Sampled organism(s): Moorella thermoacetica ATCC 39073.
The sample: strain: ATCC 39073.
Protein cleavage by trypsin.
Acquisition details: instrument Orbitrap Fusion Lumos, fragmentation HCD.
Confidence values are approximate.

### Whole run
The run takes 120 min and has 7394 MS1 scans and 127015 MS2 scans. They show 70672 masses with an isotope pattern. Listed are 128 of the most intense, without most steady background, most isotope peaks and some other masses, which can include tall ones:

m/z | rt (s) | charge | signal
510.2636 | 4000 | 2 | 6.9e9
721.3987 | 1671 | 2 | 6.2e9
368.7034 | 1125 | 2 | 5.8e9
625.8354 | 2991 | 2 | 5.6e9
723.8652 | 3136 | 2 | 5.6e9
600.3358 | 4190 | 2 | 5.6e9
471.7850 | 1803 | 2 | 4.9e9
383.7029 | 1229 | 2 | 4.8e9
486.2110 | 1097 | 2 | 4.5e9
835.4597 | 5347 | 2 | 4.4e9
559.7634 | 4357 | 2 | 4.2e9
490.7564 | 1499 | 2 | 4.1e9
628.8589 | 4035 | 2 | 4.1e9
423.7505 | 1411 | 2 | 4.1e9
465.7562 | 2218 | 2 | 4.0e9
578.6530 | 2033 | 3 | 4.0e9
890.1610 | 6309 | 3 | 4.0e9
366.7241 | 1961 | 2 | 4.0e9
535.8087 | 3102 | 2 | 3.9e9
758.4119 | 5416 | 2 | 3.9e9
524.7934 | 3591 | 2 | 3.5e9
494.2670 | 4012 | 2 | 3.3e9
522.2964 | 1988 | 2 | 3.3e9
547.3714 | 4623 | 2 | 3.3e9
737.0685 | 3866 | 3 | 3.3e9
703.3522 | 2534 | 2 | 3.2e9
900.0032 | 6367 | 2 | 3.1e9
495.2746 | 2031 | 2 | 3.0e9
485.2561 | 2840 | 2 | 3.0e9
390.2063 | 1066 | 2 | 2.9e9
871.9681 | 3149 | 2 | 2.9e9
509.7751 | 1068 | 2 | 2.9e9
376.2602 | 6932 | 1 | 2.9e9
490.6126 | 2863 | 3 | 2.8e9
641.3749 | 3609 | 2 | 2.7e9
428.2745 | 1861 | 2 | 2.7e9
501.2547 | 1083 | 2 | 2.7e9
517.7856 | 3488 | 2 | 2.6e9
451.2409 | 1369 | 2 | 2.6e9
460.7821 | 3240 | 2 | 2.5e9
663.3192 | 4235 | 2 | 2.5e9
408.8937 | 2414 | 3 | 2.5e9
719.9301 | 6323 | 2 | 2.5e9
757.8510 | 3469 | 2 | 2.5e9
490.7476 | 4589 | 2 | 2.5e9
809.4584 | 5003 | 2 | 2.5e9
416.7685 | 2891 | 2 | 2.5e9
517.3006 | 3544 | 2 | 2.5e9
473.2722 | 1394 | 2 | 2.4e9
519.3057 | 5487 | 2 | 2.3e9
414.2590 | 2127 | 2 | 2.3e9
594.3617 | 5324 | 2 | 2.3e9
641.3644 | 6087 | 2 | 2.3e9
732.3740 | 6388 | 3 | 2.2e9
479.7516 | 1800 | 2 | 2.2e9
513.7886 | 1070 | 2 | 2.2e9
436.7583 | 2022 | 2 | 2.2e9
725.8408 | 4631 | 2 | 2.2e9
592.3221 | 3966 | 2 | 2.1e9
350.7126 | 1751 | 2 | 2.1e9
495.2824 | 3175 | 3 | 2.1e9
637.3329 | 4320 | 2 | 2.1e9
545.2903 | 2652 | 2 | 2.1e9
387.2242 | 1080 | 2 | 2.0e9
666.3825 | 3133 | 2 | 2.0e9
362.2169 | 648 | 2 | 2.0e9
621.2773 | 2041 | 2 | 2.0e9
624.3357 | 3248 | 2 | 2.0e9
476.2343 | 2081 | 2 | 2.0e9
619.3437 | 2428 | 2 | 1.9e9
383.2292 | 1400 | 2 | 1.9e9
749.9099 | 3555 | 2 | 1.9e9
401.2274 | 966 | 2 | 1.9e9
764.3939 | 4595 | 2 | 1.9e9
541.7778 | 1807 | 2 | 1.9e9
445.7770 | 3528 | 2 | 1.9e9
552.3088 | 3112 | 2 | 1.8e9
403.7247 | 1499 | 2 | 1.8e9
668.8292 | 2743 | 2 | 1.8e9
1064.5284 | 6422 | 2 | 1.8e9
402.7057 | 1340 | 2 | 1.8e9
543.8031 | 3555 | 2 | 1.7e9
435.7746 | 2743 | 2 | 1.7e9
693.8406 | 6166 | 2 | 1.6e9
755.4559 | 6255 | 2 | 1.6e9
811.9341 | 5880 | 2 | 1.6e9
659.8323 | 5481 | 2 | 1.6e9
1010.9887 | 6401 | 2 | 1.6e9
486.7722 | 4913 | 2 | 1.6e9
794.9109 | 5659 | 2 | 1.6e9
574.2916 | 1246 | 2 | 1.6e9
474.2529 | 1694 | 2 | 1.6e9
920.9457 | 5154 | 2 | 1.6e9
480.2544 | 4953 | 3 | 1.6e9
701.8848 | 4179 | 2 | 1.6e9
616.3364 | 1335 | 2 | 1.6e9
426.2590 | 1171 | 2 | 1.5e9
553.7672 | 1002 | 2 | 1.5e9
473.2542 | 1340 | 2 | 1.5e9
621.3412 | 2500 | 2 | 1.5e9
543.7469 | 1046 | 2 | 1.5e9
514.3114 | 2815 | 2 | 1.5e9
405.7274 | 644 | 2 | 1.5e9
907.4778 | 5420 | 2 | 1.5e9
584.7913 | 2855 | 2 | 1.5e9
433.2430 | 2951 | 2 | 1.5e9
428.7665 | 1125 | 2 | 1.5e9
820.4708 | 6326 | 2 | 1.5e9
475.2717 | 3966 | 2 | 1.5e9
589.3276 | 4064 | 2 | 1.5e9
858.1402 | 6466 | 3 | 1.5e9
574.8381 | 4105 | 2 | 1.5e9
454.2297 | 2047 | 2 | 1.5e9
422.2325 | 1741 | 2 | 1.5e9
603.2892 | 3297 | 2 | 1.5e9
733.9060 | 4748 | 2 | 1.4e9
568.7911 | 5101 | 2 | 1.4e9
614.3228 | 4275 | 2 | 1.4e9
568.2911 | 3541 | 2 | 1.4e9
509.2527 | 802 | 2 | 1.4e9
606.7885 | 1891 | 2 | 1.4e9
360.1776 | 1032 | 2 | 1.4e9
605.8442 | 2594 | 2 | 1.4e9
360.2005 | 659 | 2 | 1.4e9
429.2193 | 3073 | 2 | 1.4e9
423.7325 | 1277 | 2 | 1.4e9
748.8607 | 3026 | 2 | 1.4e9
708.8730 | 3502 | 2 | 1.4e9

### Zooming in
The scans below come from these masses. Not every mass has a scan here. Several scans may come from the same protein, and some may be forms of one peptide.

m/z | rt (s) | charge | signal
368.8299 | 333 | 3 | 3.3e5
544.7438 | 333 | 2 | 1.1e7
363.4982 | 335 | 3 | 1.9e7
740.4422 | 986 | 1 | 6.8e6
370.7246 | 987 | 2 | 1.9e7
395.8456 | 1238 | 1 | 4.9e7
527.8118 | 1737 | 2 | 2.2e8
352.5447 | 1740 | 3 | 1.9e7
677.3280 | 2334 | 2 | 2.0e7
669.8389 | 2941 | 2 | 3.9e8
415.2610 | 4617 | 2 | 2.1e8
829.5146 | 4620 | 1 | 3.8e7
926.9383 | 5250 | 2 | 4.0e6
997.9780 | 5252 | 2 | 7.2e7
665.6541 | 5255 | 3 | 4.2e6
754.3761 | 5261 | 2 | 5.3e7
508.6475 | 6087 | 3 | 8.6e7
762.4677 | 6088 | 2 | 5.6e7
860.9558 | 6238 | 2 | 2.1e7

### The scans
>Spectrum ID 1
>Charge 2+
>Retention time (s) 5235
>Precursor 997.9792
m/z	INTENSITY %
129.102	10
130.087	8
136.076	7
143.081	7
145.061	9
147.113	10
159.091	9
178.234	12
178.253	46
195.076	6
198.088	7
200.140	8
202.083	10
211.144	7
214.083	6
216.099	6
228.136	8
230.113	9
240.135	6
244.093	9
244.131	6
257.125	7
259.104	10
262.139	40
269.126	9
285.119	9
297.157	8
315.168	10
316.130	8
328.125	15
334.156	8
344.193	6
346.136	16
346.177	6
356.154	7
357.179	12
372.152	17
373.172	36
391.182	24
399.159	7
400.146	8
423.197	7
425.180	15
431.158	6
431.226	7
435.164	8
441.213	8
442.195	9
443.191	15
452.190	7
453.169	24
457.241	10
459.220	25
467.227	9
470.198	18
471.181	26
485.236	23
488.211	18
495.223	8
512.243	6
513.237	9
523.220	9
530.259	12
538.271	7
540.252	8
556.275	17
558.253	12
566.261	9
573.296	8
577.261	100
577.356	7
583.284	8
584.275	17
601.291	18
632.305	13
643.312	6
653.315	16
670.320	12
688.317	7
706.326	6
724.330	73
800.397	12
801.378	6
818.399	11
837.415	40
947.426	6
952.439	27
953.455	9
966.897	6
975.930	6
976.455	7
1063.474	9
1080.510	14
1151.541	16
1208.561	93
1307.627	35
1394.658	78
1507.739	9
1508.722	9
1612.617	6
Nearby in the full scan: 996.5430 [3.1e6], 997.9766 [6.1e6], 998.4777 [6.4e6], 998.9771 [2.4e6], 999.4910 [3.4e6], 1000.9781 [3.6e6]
Peptide call: AASGSNISVGAQDLFWEDK
Confidence in the match: confident
Source protein: Triosephosphate isomerase (tpiA, Q2RLU0)
Fragment annotation: y1-H2O at 129.10, y1-NH3 at 130.09, b2 at 143.08, internal-SG at 145.06, y1 at 147.11, imm(W) at 159.09, internal-ASG-H2O at 198.09, internal-NI-CO at 200.14, internal-SN at 202.08, internal-ASG at 216.10, internal-NI at 228.14, b3 at 230.11, internal-QD at 244.09, y2-H2O at 244.13, internal-GAQ at 257.13, internal-GSN at 259.10, y2 at 262.14, b4-H2O at 269.13, internal-SNI-H2O at 297.16, internal-SNI at 315.17, internal-WE at 316.13, internal-FW at 334.16, internal-SGSN at 346.14, b5-H2O at 356.15, internal-QDL at 357.18, internal-GAQD at 372.15, y3-H2O at 373.17, y3 at 391.18, internal-WED at 431.16, b6-H2O at 470.20, b6-NH3 at 471.18, b6 at 488.21, a7 at 573.30, y4 at 577.26, b7-H2O at 583.28, b7 at 601.29, b8-H2O at 670.32, y5-H2O at 706.33, y5 at 724.33, y6 at 837.42, y7 at 952.44, y18-H2O 2+ at 953.46, y8-NH3 at 1063.47, y8 at 1080.51, y9 at 1151.54, y10 at 1208.56, y11 at 1307.63, y12 at 1394.66, y13 at 1507.74

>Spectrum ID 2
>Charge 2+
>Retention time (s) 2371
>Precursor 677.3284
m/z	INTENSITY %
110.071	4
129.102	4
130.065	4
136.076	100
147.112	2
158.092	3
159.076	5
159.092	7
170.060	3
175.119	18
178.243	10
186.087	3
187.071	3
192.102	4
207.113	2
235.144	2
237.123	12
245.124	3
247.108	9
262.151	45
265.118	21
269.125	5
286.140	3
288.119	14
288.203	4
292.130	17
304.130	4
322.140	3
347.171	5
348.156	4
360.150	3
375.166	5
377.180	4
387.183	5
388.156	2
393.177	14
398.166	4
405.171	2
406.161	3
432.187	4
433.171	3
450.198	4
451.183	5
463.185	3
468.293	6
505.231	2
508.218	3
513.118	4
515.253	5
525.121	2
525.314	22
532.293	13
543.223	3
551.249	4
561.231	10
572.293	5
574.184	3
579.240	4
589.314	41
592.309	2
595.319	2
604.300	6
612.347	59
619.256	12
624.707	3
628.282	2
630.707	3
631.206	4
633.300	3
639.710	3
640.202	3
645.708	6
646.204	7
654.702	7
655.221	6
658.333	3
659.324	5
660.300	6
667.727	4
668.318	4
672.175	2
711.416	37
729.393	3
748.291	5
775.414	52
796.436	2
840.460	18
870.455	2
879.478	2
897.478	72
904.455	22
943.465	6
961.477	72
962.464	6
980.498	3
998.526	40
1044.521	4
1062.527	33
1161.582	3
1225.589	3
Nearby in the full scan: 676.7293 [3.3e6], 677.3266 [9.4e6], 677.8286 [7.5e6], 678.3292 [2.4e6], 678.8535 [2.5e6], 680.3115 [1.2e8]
Peptide call: GAYTGEVSGPM[+15.9949]LR
Confidence in the match: confident
Source protein: Triosephosphate isomerase (tpiA, Q2RLU0)
Fragment annotation: imm(Y) at 136.08, y1-NH3 at 158.09, internal-TG at 159.08, y1 at 175.12, internal-GE at 187.07, internal-YT-CO at 237.12, internal-YT-H2O at 247.11, internal-YT at 265.12, internal-GEV at 286.14, internal-TGE at 288.12, y2 at 288.20, b3 at 292.13, internal-YTG-H2O at 304.13, internal-YTG at 322.14, b4-H2O at 375.17, b4 at 393.18, b5-H2O at 432.19, b5 at 450.20, internal-YTGE at 451.18, y4-CH4SO at 468.29, y5-CH4SO at 525.31, y4 at 532.29, a6 at 551.25, b6-H2O at 561.23, b6 at 579.24, y5 at 589.31, y6-CH4SO at 612.35, y6-H2O at 658.33, y6-NH3 at 659.32, b7-H2O at 660.30, precursor-H2O 2+ at 668.32, y7-CH4SO at 711.42, y7 at 775.41, y8-CH4SO at 840.46, y9-CH4SO at 897.48, y8 at 904.46, y9-H2O at 943.47, y9 at 961.48, y10-CH4SO at 998.53, y10-H2O at 1044.52, y10 at 1062.53, y11 at 1225.59

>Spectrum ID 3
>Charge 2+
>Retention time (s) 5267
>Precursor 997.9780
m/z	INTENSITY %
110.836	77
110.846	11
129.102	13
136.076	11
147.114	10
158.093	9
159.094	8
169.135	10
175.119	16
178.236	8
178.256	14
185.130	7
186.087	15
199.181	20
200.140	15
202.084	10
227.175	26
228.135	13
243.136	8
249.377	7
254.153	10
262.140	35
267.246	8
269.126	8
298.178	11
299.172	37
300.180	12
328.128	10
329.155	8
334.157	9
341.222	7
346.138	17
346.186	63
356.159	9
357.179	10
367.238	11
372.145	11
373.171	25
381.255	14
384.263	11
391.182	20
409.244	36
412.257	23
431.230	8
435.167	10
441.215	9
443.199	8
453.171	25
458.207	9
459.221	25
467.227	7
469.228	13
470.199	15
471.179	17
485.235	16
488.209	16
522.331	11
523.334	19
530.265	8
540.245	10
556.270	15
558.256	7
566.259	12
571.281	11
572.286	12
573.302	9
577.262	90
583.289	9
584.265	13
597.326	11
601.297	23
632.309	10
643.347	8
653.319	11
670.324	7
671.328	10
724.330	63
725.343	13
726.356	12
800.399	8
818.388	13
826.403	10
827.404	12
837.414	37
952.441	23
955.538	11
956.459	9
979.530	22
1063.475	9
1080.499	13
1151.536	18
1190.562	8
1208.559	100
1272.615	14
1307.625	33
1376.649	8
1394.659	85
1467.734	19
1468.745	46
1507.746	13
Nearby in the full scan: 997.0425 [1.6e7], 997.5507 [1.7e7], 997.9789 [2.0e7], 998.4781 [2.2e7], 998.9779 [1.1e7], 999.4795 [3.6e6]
The same precursor as scan 1. The peaks in common include that scan's y6, y7, y8, y9, y10, y11, y12 and y13.
Peptide call: AASGSNISVGAQDLFWEDK
Confidence in the match: confident
Source protein: Triosephosphate isomerase (tpiA, Q2RLU0)
Fragment annotation: y1-H2O at 129.10, y1 at 147.11, imm(W) at 159.09, internal-NI-CO at 200.14, internal-SN at 202.08, internal-NI at 228.14, y2 at 262.14, b4-H2O at 269.13, internal-FW at 334.16, internal-SGSN at 346.14, b5-H2O at 356.16, internal-QDL at 357.18, y3-H2O at 373.17, y3 at 391.18, b6-H2O at 470.20, b6-NH3 at 471.18, b6 at 488.21, a7 at 573.30, y4 at 577.26, b7-H2O at 583.29, b7-NH3 at 584.27, b7 at 601.30, y5 at 724.33, b10-H2O at 826.40, y6 at 837.41, y7 at 952.44, y8-NH3 at 1063.48, y8 at 1080.50, y9 at 1151.54, y10 at 1208.56, y11 at 1307.63, y12-H2O at 1376.65, y12 at 1394.66, y13 at 1507.75

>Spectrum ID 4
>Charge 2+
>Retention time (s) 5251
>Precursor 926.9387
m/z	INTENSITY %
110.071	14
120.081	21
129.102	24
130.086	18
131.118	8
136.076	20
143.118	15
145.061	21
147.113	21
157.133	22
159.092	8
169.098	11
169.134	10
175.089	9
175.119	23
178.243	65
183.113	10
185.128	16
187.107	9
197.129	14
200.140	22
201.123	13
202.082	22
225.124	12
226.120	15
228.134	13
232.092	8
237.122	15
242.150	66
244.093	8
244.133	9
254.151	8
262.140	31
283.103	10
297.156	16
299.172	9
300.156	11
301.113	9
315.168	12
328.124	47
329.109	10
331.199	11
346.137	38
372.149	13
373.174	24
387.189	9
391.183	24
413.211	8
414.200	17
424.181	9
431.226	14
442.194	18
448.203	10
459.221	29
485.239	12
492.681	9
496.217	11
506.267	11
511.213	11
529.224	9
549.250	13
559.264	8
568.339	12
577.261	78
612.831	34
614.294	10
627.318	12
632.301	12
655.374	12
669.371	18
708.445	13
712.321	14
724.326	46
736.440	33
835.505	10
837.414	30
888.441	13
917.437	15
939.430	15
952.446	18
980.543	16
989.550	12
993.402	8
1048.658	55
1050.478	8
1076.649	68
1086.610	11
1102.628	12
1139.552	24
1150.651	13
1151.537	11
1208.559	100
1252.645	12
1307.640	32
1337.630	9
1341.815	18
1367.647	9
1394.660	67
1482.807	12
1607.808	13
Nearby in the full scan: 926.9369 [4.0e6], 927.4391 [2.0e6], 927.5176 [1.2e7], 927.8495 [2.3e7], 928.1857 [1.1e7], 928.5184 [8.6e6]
Against scan 3, the neutral mass is about 142.08 Da lighter. The peaks in common include scan 3's y3, y4, y5, y6, y7, y9, y10 and y12. Shifted by that mass: scan 3's b6 to 346.14 (b4 here), b7 to 459.22 (b5 here).
Peptide call: SGSNISVGAQDLFWEDK
Confidence in the match: confident
Source protein: Triosephosphate isomerase (tpiA, Q2RLU0)
Fragment annotation: imm(F) at 120.08, y1-H2O at 129.10, y1-NH3 at 130.09, b2 at 145.06, y1 at 147.11, imm(W) at 159.09, internal-VGA at 228.13, b3 at 232.09, y2 at 262.14, internal-SNI-H2O at 297.16, internal-SNI at 315.17, b4-H2O at 328.12, b4-NH3 at 329.11, b4 at 346.14, internal-GAQD at 372.15, y3-H2O at 373.17, y3 at 391.18, a5 at 431.23, b5-NH3 at 442.19, b5 at 459.22, b6-NH3 at 529.22, y4 at 577.26, y5 at 724.33, y6 at 837.41, y7 at 952.45, y9 at 1151.54, y10 at 1208.56, y12 at 1394.66

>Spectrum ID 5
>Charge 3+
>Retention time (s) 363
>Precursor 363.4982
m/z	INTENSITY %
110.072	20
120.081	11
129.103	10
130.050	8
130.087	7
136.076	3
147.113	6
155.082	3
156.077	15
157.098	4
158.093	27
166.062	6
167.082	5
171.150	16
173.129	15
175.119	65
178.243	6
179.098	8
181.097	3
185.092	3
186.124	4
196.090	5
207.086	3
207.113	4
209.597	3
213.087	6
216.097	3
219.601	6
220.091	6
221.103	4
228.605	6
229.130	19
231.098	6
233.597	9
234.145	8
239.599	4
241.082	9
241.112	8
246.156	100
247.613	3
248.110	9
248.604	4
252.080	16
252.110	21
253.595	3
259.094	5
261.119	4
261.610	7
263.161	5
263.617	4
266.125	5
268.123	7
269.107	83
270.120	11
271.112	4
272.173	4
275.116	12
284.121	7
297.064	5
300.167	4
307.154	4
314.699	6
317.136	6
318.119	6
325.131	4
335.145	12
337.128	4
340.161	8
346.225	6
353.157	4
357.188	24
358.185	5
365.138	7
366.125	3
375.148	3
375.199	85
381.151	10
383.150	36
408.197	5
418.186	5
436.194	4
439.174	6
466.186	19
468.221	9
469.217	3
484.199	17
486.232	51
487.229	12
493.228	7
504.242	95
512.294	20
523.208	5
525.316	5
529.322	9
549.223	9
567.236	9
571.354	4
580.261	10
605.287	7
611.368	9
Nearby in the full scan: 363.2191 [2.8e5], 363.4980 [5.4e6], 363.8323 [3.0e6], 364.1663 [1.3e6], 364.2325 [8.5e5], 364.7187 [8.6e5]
Peptide call: MHNTTEEAR
Confidence in the match: confident
Source protein: Triosephosphate isomerase (tpiA, Q2RLU0)
Fragment annotation: imm(H) at 110.07, y1-NH3 at 158.09, y1 at 175.12, y3-H2O 2+ at 179.10, internal-TE-H2O at 213.09, internal-NT at 216.10, y2-NH3 at 229.13, internal-TE at 231.10, b4-H2O 2+ at 233.60, internal-EE-H2O at 241.08, a2 at 241.11, y2 at 246.16, internal-HN at 252.11, internal-EE at 259.09, b2 at 269.11, b5-H2O 2+ at 284.12, internal-HNT-H2O at 335.15, internal-HNT at 353.16, y3-H2O at 357.19, b3-H2O at 365.14, b3-NH3 at 366.13, y3 at 375.20, b3 at 383.15, b4-H2O at 466.19, b4 at 484.20, y4-H2O at 486.23, y4 at 504.24, b5-H2O at 567.24, y5 at 605.29

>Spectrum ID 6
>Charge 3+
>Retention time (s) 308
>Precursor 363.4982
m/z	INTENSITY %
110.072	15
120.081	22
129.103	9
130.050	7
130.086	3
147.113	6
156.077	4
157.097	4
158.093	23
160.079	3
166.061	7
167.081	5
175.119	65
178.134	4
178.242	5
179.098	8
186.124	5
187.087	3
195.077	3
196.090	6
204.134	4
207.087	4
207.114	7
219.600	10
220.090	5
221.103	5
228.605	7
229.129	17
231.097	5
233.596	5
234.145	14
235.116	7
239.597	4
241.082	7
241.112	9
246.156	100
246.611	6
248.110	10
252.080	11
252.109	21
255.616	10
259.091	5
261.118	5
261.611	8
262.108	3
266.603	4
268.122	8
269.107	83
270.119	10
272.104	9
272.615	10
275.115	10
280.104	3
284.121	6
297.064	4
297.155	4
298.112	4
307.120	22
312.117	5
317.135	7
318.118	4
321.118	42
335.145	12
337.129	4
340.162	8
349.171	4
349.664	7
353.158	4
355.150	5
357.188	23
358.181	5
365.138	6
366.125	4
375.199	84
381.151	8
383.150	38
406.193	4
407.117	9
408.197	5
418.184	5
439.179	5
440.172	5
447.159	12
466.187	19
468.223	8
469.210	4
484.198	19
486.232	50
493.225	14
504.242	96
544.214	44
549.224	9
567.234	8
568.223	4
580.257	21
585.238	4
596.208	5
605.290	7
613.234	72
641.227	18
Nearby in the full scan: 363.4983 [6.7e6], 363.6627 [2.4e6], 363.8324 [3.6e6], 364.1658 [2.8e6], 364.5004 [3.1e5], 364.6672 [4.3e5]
The same precursor as scan 5. Shared peaks include scan 5's b2, b3, b4, y1, y2, y3, y4 and y5.
Peptide call: MHNTTEEAR
Confidence in the match: confident
Source protein: Triosephosphate isomerase (tpiA, Q2RLU0)
Fragment annotation: imm(H) at 110.07, y1-NH3 at 158.09, y1 at 175.12, y3-H2O 2+ at 179.10, y2-NH3 at 229.13, internal-TE at 231.10, b4-H2O 2+ at 233.60, internal-EE-H2O at 241.08, a2 at 241.11, y2 at 246.16, internal-HN at 252.11, internal-EE at 259.09, b2 at 269.11, b5-H2O 2+ at 284.12, internal-HNT-H2O at 335.15, internal-HNT at 353.16, y3-H2O at 357.19, b3-H2O at 365.14, b3-NH3 at 366.13, y3 at 375.20, b3 at 383.15, b4-H2O at 466.19, b4 at 484.20, y4-H2O at 486.23, y4 at 504.24, b5-H2O at 567.23, b5-NH3 at 568.22, y5 at 605.29

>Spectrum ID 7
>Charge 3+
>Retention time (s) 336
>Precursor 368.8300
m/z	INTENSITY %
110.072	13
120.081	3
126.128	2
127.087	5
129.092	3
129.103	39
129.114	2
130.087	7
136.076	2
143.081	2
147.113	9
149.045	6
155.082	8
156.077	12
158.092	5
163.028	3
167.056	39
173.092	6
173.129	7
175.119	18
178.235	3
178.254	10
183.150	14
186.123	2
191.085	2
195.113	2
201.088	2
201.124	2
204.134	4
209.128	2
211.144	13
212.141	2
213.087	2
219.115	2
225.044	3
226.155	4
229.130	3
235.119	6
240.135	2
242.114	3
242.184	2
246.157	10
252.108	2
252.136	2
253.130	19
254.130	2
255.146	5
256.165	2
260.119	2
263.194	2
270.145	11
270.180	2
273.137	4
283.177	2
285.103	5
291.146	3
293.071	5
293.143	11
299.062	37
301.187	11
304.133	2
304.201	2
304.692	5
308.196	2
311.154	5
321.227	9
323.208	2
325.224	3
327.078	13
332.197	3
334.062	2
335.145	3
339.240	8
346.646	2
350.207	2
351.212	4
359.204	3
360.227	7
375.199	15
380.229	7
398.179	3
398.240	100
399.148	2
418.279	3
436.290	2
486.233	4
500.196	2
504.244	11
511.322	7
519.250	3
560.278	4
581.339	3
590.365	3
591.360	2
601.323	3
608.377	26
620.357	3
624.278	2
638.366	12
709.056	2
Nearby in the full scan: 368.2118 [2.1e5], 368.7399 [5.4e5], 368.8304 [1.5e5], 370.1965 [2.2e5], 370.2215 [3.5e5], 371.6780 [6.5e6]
Compared with scan 5, the neutral mass is about 16.00 Da heavier. Shared peaks include that scan's y1, y2, y3 and y4. Moved by the same mass: scan 5's b2 to 285.10, b3 to 399.15, b4 to 500.20.
Peptide call: M[+15.9949]HNTTEEAR
Confidence in the match: probable
Source protein: Triosephosphate isomerase (tpiA, Q2RLU0)
Fragment annotation: imm(H) at 110.07, imm(R) at 129.11, y1-NH3 at 158.09, y1 at 175.12, y2-NH3 at 229.13, y2 at 246.16, b2 at 285.10, b3-CH4SO at 335.15, y3 at 375.20, b3 at 399.15, y4-H2O at 486.23, b4 at 500.20, y4 at 504.24
Another precursor seems to contribute: KPLPPGK (2+, m/z 368.74): y1 at 147.11, y2 at 204.13, b2 at 226.16, y3 at 301.19, b3 at 339.24, y4 at 398.24, b4 at 436.29, y5 at 511.32, b6 at 590.37, y6 at 608.38

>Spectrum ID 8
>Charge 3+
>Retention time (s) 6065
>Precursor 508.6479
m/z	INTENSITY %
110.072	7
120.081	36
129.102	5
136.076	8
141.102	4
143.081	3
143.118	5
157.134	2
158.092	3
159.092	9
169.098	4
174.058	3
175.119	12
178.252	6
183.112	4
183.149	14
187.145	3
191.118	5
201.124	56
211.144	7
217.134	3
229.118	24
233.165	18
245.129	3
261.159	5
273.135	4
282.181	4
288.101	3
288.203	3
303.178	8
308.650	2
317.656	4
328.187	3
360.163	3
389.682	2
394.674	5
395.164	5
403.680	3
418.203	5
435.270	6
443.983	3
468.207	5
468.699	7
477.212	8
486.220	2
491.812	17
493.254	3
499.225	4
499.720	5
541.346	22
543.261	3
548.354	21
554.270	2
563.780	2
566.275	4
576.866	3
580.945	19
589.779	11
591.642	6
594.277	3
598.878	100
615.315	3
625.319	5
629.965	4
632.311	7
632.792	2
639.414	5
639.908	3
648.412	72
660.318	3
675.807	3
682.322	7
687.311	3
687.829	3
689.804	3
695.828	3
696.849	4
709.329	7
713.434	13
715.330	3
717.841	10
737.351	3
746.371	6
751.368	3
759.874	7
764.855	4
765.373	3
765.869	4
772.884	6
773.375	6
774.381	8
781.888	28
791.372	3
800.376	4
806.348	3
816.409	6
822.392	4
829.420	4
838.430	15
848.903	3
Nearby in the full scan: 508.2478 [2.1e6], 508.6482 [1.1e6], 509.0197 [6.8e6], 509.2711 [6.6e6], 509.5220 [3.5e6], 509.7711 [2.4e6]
Peptide call: DLVTLLRPLVGTAR
Confidence in the match: confident
Source protein: Triosephosphate isomerase (tpiA, Q2RLU0)
Fragment annotation: y1-NH3 at 158.09, y1 at 175.12, a2 at 201.12, b2 at 229.12, b3 at 328.19, y8 2+ at 435.27, y9 2+ at 491.81, y10 2+ at 548.35, y11 2+ at 598.88, y12 2+ at 648.41, y7 at 713.43

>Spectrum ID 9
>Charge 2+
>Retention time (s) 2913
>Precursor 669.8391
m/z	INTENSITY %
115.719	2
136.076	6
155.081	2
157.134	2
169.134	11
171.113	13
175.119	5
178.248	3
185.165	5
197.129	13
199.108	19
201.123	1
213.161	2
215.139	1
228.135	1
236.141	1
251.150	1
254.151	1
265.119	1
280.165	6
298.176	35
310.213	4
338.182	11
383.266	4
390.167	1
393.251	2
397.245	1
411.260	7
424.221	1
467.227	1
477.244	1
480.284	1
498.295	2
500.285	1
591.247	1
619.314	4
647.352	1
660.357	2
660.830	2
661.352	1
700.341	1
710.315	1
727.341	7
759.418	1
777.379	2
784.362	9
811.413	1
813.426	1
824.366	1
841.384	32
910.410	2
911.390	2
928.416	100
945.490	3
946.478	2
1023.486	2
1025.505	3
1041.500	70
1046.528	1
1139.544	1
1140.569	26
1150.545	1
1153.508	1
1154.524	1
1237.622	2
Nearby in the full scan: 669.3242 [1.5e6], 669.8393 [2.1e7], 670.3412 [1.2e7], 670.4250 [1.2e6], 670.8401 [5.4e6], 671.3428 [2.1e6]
Peptide call: GAYTGEVSGPMLR as its M+1 isotope
Confidence in the match: possible
Source protein: Triosephosphate isomerase (tpiA, Q2RLU0), if the peptide is right
Fragment annotation: imm(Y) at 136.08, y1 at 175.12, y6 at 660.36, y7 at 759.42, y9 at 945.49, y10 at 1046.53

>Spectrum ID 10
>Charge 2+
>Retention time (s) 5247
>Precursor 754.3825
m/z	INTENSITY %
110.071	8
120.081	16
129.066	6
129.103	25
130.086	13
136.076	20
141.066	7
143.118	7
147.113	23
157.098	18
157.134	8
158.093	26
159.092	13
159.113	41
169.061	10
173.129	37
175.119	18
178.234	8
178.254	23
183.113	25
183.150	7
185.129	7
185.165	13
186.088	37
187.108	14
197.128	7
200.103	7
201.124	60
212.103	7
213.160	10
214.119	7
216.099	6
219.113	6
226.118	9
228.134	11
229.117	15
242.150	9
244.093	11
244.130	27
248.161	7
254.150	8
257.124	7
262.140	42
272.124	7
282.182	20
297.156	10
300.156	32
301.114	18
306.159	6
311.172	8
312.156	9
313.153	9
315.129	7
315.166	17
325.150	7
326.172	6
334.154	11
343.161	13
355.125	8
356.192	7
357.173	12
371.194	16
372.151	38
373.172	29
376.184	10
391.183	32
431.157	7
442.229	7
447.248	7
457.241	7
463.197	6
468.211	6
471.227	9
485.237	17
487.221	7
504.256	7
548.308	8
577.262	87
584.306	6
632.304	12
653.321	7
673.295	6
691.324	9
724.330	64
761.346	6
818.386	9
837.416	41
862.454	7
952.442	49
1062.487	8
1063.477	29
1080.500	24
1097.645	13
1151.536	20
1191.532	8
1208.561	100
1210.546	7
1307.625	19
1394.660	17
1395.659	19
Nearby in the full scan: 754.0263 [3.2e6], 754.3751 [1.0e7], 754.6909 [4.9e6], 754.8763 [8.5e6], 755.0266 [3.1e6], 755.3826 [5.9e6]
Relative to scan 4, this peptide measures about 345.11 Da lighter. Shared peaks include that scan's y3, y4, y5, y6, y7, y9, y10 and y12.
Peptide call: ISVGAQDLFWEDK
Confidence in the match: probable
Source protein: Triosephosphate isomerase (tpiA, Q2RLU0)
Fragment annotation: imm(F) at 120.08, internal-GA at 129.07, y1-H2O at 129.10, y1-NH3 at 130.09, y1 at 147.11, internal-VG at 157.10, imm(W) at 159.09, internal-SV-CO at 159.11, a2 at 173.13, b2-H2O at 183.11, internal-SV at 187.11, internal-AQ at 200.10, b2 at 201.12, internal-QD-CO at 216.10, internal-VGA at 228.13, internal-DL at 229.12, internal-QD at 244.09, y2-H2O at 244.13, internal-GAQ at 257.12, y2 at 262.14, b3-H2O at 282.18, internal-FW-CO at 306.16, internal-AQD at 315.13, internal-SVGA at 315.17, internal-FW at 334.15, internal-VGAQ at 356.19, internal-GAQD at 372.15, y3-H2O at 373.17, internal-DLF at 376.18, y3 at 391.18, internal-WED at 431.16, internal-FWE at 463.20, y7-NH3 2+ at 468.21, y4 at 577.26, b7-H2O at 653.32, y5 at 724.33, y6 at 837.42, y7 at 952.44, y8-H2O at 1062.49, y8-NH3 at 1063.48, y8 at 1080.50, y9 at 1151.54, y10-NH3 at 1191.53, y10 at 1208.56, y11 at 1307.63, y12 at 1394.66, y12 13C at 1395.66

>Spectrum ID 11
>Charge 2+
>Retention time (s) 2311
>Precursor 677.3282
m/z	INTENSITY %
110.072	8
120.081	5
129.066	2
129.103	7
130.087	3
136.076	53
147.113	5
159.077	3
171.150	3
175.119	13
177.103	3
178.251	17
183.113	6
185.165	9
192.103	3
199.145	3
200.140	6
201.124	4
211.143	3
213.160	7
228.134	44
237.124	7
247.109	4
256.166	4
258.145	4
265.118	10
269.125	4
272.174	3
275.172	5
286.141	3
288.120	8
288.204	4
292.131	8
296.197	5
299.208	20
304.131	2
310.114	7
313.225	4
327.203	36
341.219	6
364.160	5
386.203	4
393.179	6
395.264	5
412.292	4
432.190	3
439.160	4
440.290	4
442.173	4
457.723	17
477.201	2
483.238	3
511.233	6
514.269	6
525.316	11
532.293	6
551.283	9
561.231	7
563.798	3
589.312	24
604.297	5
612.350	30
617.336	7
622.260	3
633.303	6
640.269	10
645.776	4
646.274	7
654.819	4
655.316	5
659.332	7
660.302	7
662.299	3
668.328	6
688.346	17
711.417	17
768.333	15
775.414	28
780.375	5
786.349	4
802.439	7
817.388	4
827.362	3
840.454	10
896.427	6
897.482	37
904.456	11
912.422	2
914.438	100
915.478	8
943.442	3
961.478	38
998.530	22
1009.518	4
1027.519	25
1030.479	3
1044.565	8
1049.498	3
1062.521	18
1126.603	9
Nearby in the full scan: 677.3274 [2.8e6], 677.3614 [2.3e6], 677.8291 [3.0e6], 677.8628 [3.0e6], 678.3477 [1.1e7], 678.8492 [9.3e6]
The same precursor as scan 2. Recurring here: that scan's y1, y2, y4, y5, y7, y8, y9 and y10.
Peptide call: GAYTGEVSGPM[+15.9949]LR
Confidence in the match: confident
Source protein: Triosephosphate isomerase (tpiA, Q2RLU0)
Fragment annotation: b2 at 129.07, imm(Y) at 136.08, y1 at 175.12, internal-GEV at 286.14, internal-TGE at 288.12, y2 at 288.20, b3 at 292.13, b4 at 393.18, b5-H2O at 432.19, y5-CH4SO at 525.32, y4 at 532.29, b6-H2O at 561.23, y5 at 589.31, y11-H2O 2+ at 604.30, y6-CH4SO at 612.35, b7-H2O at 660.30, precursor-H2O 2+ at 668.33, y7-CH4SO at 711.42, y7 at 775.41, y8-CH4SO at 840.45, y9-CH4SO at 897.48, y8 at 904.46, y9 at 961.48, y10-CH4SO at 998.53, y10 at 1062.52

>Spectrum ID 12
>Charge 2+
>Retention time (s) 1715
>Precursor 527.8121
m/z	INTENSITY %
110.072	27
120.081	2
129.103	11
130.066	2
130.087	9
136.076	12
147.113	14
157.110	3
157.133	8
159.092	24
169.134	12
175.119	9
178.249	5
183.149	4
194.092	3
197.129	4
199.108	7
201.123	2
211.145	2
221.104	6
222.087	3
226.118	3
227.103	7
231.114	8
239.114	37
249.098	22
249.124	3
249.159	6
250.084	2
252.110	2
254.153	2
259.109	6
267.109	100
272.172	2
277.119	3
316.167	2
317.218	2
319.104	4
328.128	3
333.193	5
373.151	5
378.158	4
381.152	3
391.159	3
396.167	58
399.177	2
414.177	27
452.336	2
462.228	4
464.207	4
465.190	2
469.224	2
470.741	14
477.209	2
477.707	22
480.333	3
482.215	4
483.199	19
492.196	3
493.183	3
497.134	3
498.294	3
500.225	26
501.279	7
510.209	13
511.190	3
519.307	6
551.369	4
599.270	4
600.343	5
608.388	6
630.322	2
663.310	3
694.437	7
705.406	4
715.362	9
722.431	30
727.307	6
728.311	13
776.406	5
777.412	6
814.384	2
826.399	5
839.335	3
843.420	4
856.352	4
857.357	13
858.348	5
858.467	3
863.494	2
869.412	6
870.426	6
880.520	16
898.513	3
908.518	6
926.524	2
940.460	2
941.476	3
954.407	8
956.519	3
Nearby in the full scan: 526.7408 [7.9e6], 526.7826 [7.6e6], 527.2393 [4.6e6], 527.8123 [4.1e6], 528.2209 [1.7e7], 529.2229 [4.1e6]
Peptide call: RPIIAGNWK
Confidence in the match: probable
Source protein: Triosephosphate isomerase (tpiA, Q2RLU0)
Fragment annotation: y1-H2O at 129.10, y1-NH3 at 130.09, y1 at 147.11, imm(W) at 159.09, y2-NH3 at 316.17, y2 at 333.19, a4 at 452.34, b4 at 480.33, b5 at 551.37, b6 at 608.39, a7 at 694.44, b7-NH3 at 705.41, b7 at 722.43, a8 at 880.52, y8 at 898.51, b8 at 908.52

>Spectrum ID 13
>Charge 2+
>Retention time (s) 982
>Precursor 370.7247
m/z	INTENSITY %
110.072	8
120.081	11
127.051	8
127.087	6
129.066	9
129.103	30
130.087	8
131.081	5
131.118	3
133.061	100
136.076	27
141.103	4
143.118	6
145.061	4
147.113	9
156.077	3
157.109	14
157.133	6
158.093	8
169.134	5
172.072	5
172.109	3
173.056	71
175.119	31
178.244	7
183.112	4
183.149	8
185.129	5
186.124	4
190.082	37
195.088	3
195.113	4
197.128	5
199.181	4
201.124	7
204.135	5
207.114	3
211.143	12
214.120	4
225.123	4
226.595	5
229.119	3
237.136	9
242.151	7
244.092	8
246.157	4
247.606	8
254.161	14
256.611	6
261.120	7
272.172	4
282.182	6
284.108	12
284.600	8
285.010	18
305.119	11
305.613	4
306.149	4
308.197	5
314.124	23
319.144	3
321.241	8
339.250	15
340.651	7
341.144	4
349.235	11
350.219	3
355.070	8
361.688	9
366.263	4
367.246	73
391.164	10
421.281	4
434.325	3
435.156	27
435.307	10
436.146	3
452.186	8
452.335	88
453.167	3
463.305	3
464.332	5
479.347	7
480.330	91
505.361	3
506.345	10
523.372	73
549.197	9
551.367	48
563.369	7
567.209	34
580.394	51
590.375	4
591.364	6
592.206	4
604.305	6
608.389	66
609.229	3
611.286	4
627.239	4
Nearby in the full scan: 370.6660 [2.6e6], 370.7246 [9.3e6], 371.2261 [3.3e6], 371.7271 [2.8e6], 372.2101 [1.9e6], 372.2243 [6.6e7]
Against scan 12, the neutral mass is about 314.17 Da lighter. Shared peaks include scan 12's b4, b5 and b6.
Peptide call: RPIIAGN
Confidence in the match: probable
Source protein: Triosephosphate isomerase (tpiA, Q2RLU0)
Fragment annotation: internal-AG at 129.07, y1 at 133.06, internal-IA-CO at 157.13, y2-H2O at 172.07, y2-NH3 at 173.06, internal-PI-CO at 183.15, internal-IA at 185.13, y2 at 190.08, internal-PI at 211.14, b2-NH3 at 237.14, internal-IAG at 242.15, y3-NH3 at 244.09, b2 at 254.16, y3 at 261.12, a3 at 339.25, b3-H2O at 349.24, b3-NH3 at 350.22, b3 at 367.25, a4 at 452.34, b4-NH3 at 463.31, b4 at 480.33, a5 at 523.37, b5 at 551.37, a6 at 580.39, b6-H2O at 590.38, b6-NH3 at 591.36, b6 at 608.39

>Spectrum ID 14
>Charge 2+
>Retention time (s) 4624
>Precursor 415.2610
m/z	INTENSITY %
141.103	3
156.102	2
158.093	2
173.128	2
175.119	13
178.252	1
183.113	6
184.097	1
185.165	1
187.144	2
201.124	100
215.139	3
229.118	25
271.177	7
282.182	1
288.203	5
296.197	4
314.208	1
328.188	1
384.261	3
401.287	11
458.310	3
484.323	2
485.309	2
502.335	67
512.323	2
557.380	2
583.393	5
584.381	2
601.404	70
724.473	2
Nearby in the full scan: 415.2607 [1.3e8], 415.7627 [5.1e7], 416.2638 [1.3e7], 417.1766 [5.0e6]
Against scan 8, the neutral mass is about 694.41 Da lighter. Shared peaks include scan 8's b2, b3 and y1.
Peptide call: DLVTLLR
Confidence in the match: confident
Source protein: Triosephosphate isomerase (tpiA, Q2RLU0)
Fragment annotation: y1-NH3 at 158.09, y1 at 175.12, internal-TL-CO at 187.14, a2 at 201.12, internal-TL at 215.14, b2 at 229.12, y2-NH3 at 271.18, y2 at 288.20, internal-LVT-H2O at 296.20, internal-LVT at 314.21, b3 at 328.19, y3-NH3 at 384.26, y3 at 401.29, y4-H2O at 484.32, y4-NH3 at 485.31, y4 at 502.34, y5-H2O at 583.39, y5-NH3 at 584.38, y5 at 601.40

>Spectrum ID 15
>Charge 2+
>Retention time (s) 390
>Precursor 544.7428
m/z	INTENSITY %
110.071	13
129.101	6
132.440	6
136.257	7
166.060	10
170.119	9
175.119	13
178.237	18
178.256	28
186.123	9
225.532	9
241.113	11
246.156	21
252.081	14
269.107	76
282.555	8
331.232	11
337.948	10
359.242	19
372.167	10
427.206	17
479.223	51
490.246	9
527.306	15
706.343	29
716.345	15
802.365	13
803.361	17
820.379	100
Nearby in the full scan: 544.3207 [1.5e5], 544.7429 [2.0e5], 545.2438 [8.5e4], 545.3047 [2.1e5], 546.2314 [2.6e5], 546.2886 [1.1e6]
Same neutral mass as scan 5, in a different charge state and at about the same time. The peaks in common include scan 5's b2, y1 and y2.
Peptide call: MHNTTEEAR
Confidence in the match: confident
Source protein: Triosephosphate isomerase (tpiA, Q2RLU0)
Fragment annotation: imm(H) at 110.07, y1 at 175.12, a2 at 241.11, y2 at 246.16, b2 at 269.11, y8 2+ at 479.22, y6 at 706.34, y7-H2O at 802.37, y7 at 820.38

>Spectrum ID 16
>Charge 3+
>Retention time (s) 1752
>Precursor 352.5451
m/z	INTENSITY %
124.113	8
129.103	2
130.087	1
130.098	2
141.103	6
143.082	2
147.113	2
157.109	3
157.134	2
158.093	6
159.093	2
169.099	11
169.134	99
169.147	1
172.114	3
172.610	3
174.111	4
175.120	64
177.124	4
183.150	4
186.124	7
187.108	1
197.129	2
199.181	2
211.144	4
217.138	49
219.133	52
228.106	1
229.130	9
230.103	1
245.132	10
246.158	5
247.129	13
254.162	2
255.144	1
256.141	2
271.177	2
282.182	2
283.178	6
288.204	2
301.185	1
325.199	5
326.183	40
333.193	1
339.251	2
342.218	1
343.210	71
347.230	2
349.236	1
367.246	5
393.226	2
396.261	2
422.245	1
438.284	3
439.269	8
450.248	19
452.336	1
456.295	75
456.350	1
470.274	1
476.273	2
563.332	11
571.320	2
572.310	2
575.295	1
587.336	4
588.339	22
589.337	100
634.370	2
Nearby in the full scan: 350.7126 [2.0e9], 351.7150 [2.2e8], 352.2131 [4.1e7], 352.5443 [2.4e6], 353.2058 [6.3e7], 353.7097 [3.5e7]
Peptide call: unidentified

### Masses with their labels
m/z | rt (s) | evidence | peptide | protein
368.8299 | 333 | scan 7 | M[+15.9949]HNTTEEAR | tpiA
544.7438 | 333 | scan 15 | MHNTTEEAR | tpiA
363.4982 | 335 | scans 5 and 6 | MHNTTEEAR | tpiA
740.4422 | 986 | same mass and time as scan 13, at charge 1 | RPIIAGN | tpiA
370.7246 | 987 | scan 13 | RPIIAGN | tpiA
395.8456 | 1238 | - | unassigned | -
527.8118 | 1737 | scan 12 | RPIIAGNWK | tpiA
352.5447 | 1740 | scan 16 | unassigned | -
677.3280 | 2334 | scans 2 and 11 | GAYTGEVSGPM[+15.9949]LR | tpiA
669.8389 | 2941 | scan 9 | GAYTGEVSGPMLR as its M+1 isotope (only a guess) | tpiA, if the peptide is right
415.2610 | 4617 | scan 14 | DLVTLLR | tpiA
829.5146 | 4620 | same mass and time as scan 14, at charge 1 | DLVTLLR | tpiA
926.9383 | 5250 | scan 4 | SGSNISVGAQDLFWEDK | tpiA
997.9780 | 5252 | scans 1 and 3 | AASGSNISVGAQDLFWEDK | tpiA
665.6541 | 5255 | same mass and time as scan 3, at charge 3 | AASGSNISVGAQDLFWEDK | tpiA
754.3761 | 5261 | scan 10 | ISVGAQDLFWEDK | tpiA
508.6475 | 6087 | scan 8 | DLVTLLRPLVGTAR | tpiA
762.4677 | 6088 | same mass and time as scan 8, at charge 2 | DLVTLLRPLVGTAR | tpiA
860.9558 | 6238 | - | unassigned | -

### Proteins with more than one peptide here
- Scans 1, 2, 3, 4, 5, 6, 7, 8, 10, 11, 12, 13, 14 and 15: 9 peptides of Triosephosphate isomerase (tpiA, Q2RLU0). These scans cover residues 3-34 and 52-83 of its 249 residues. Scan 9 may belong here too.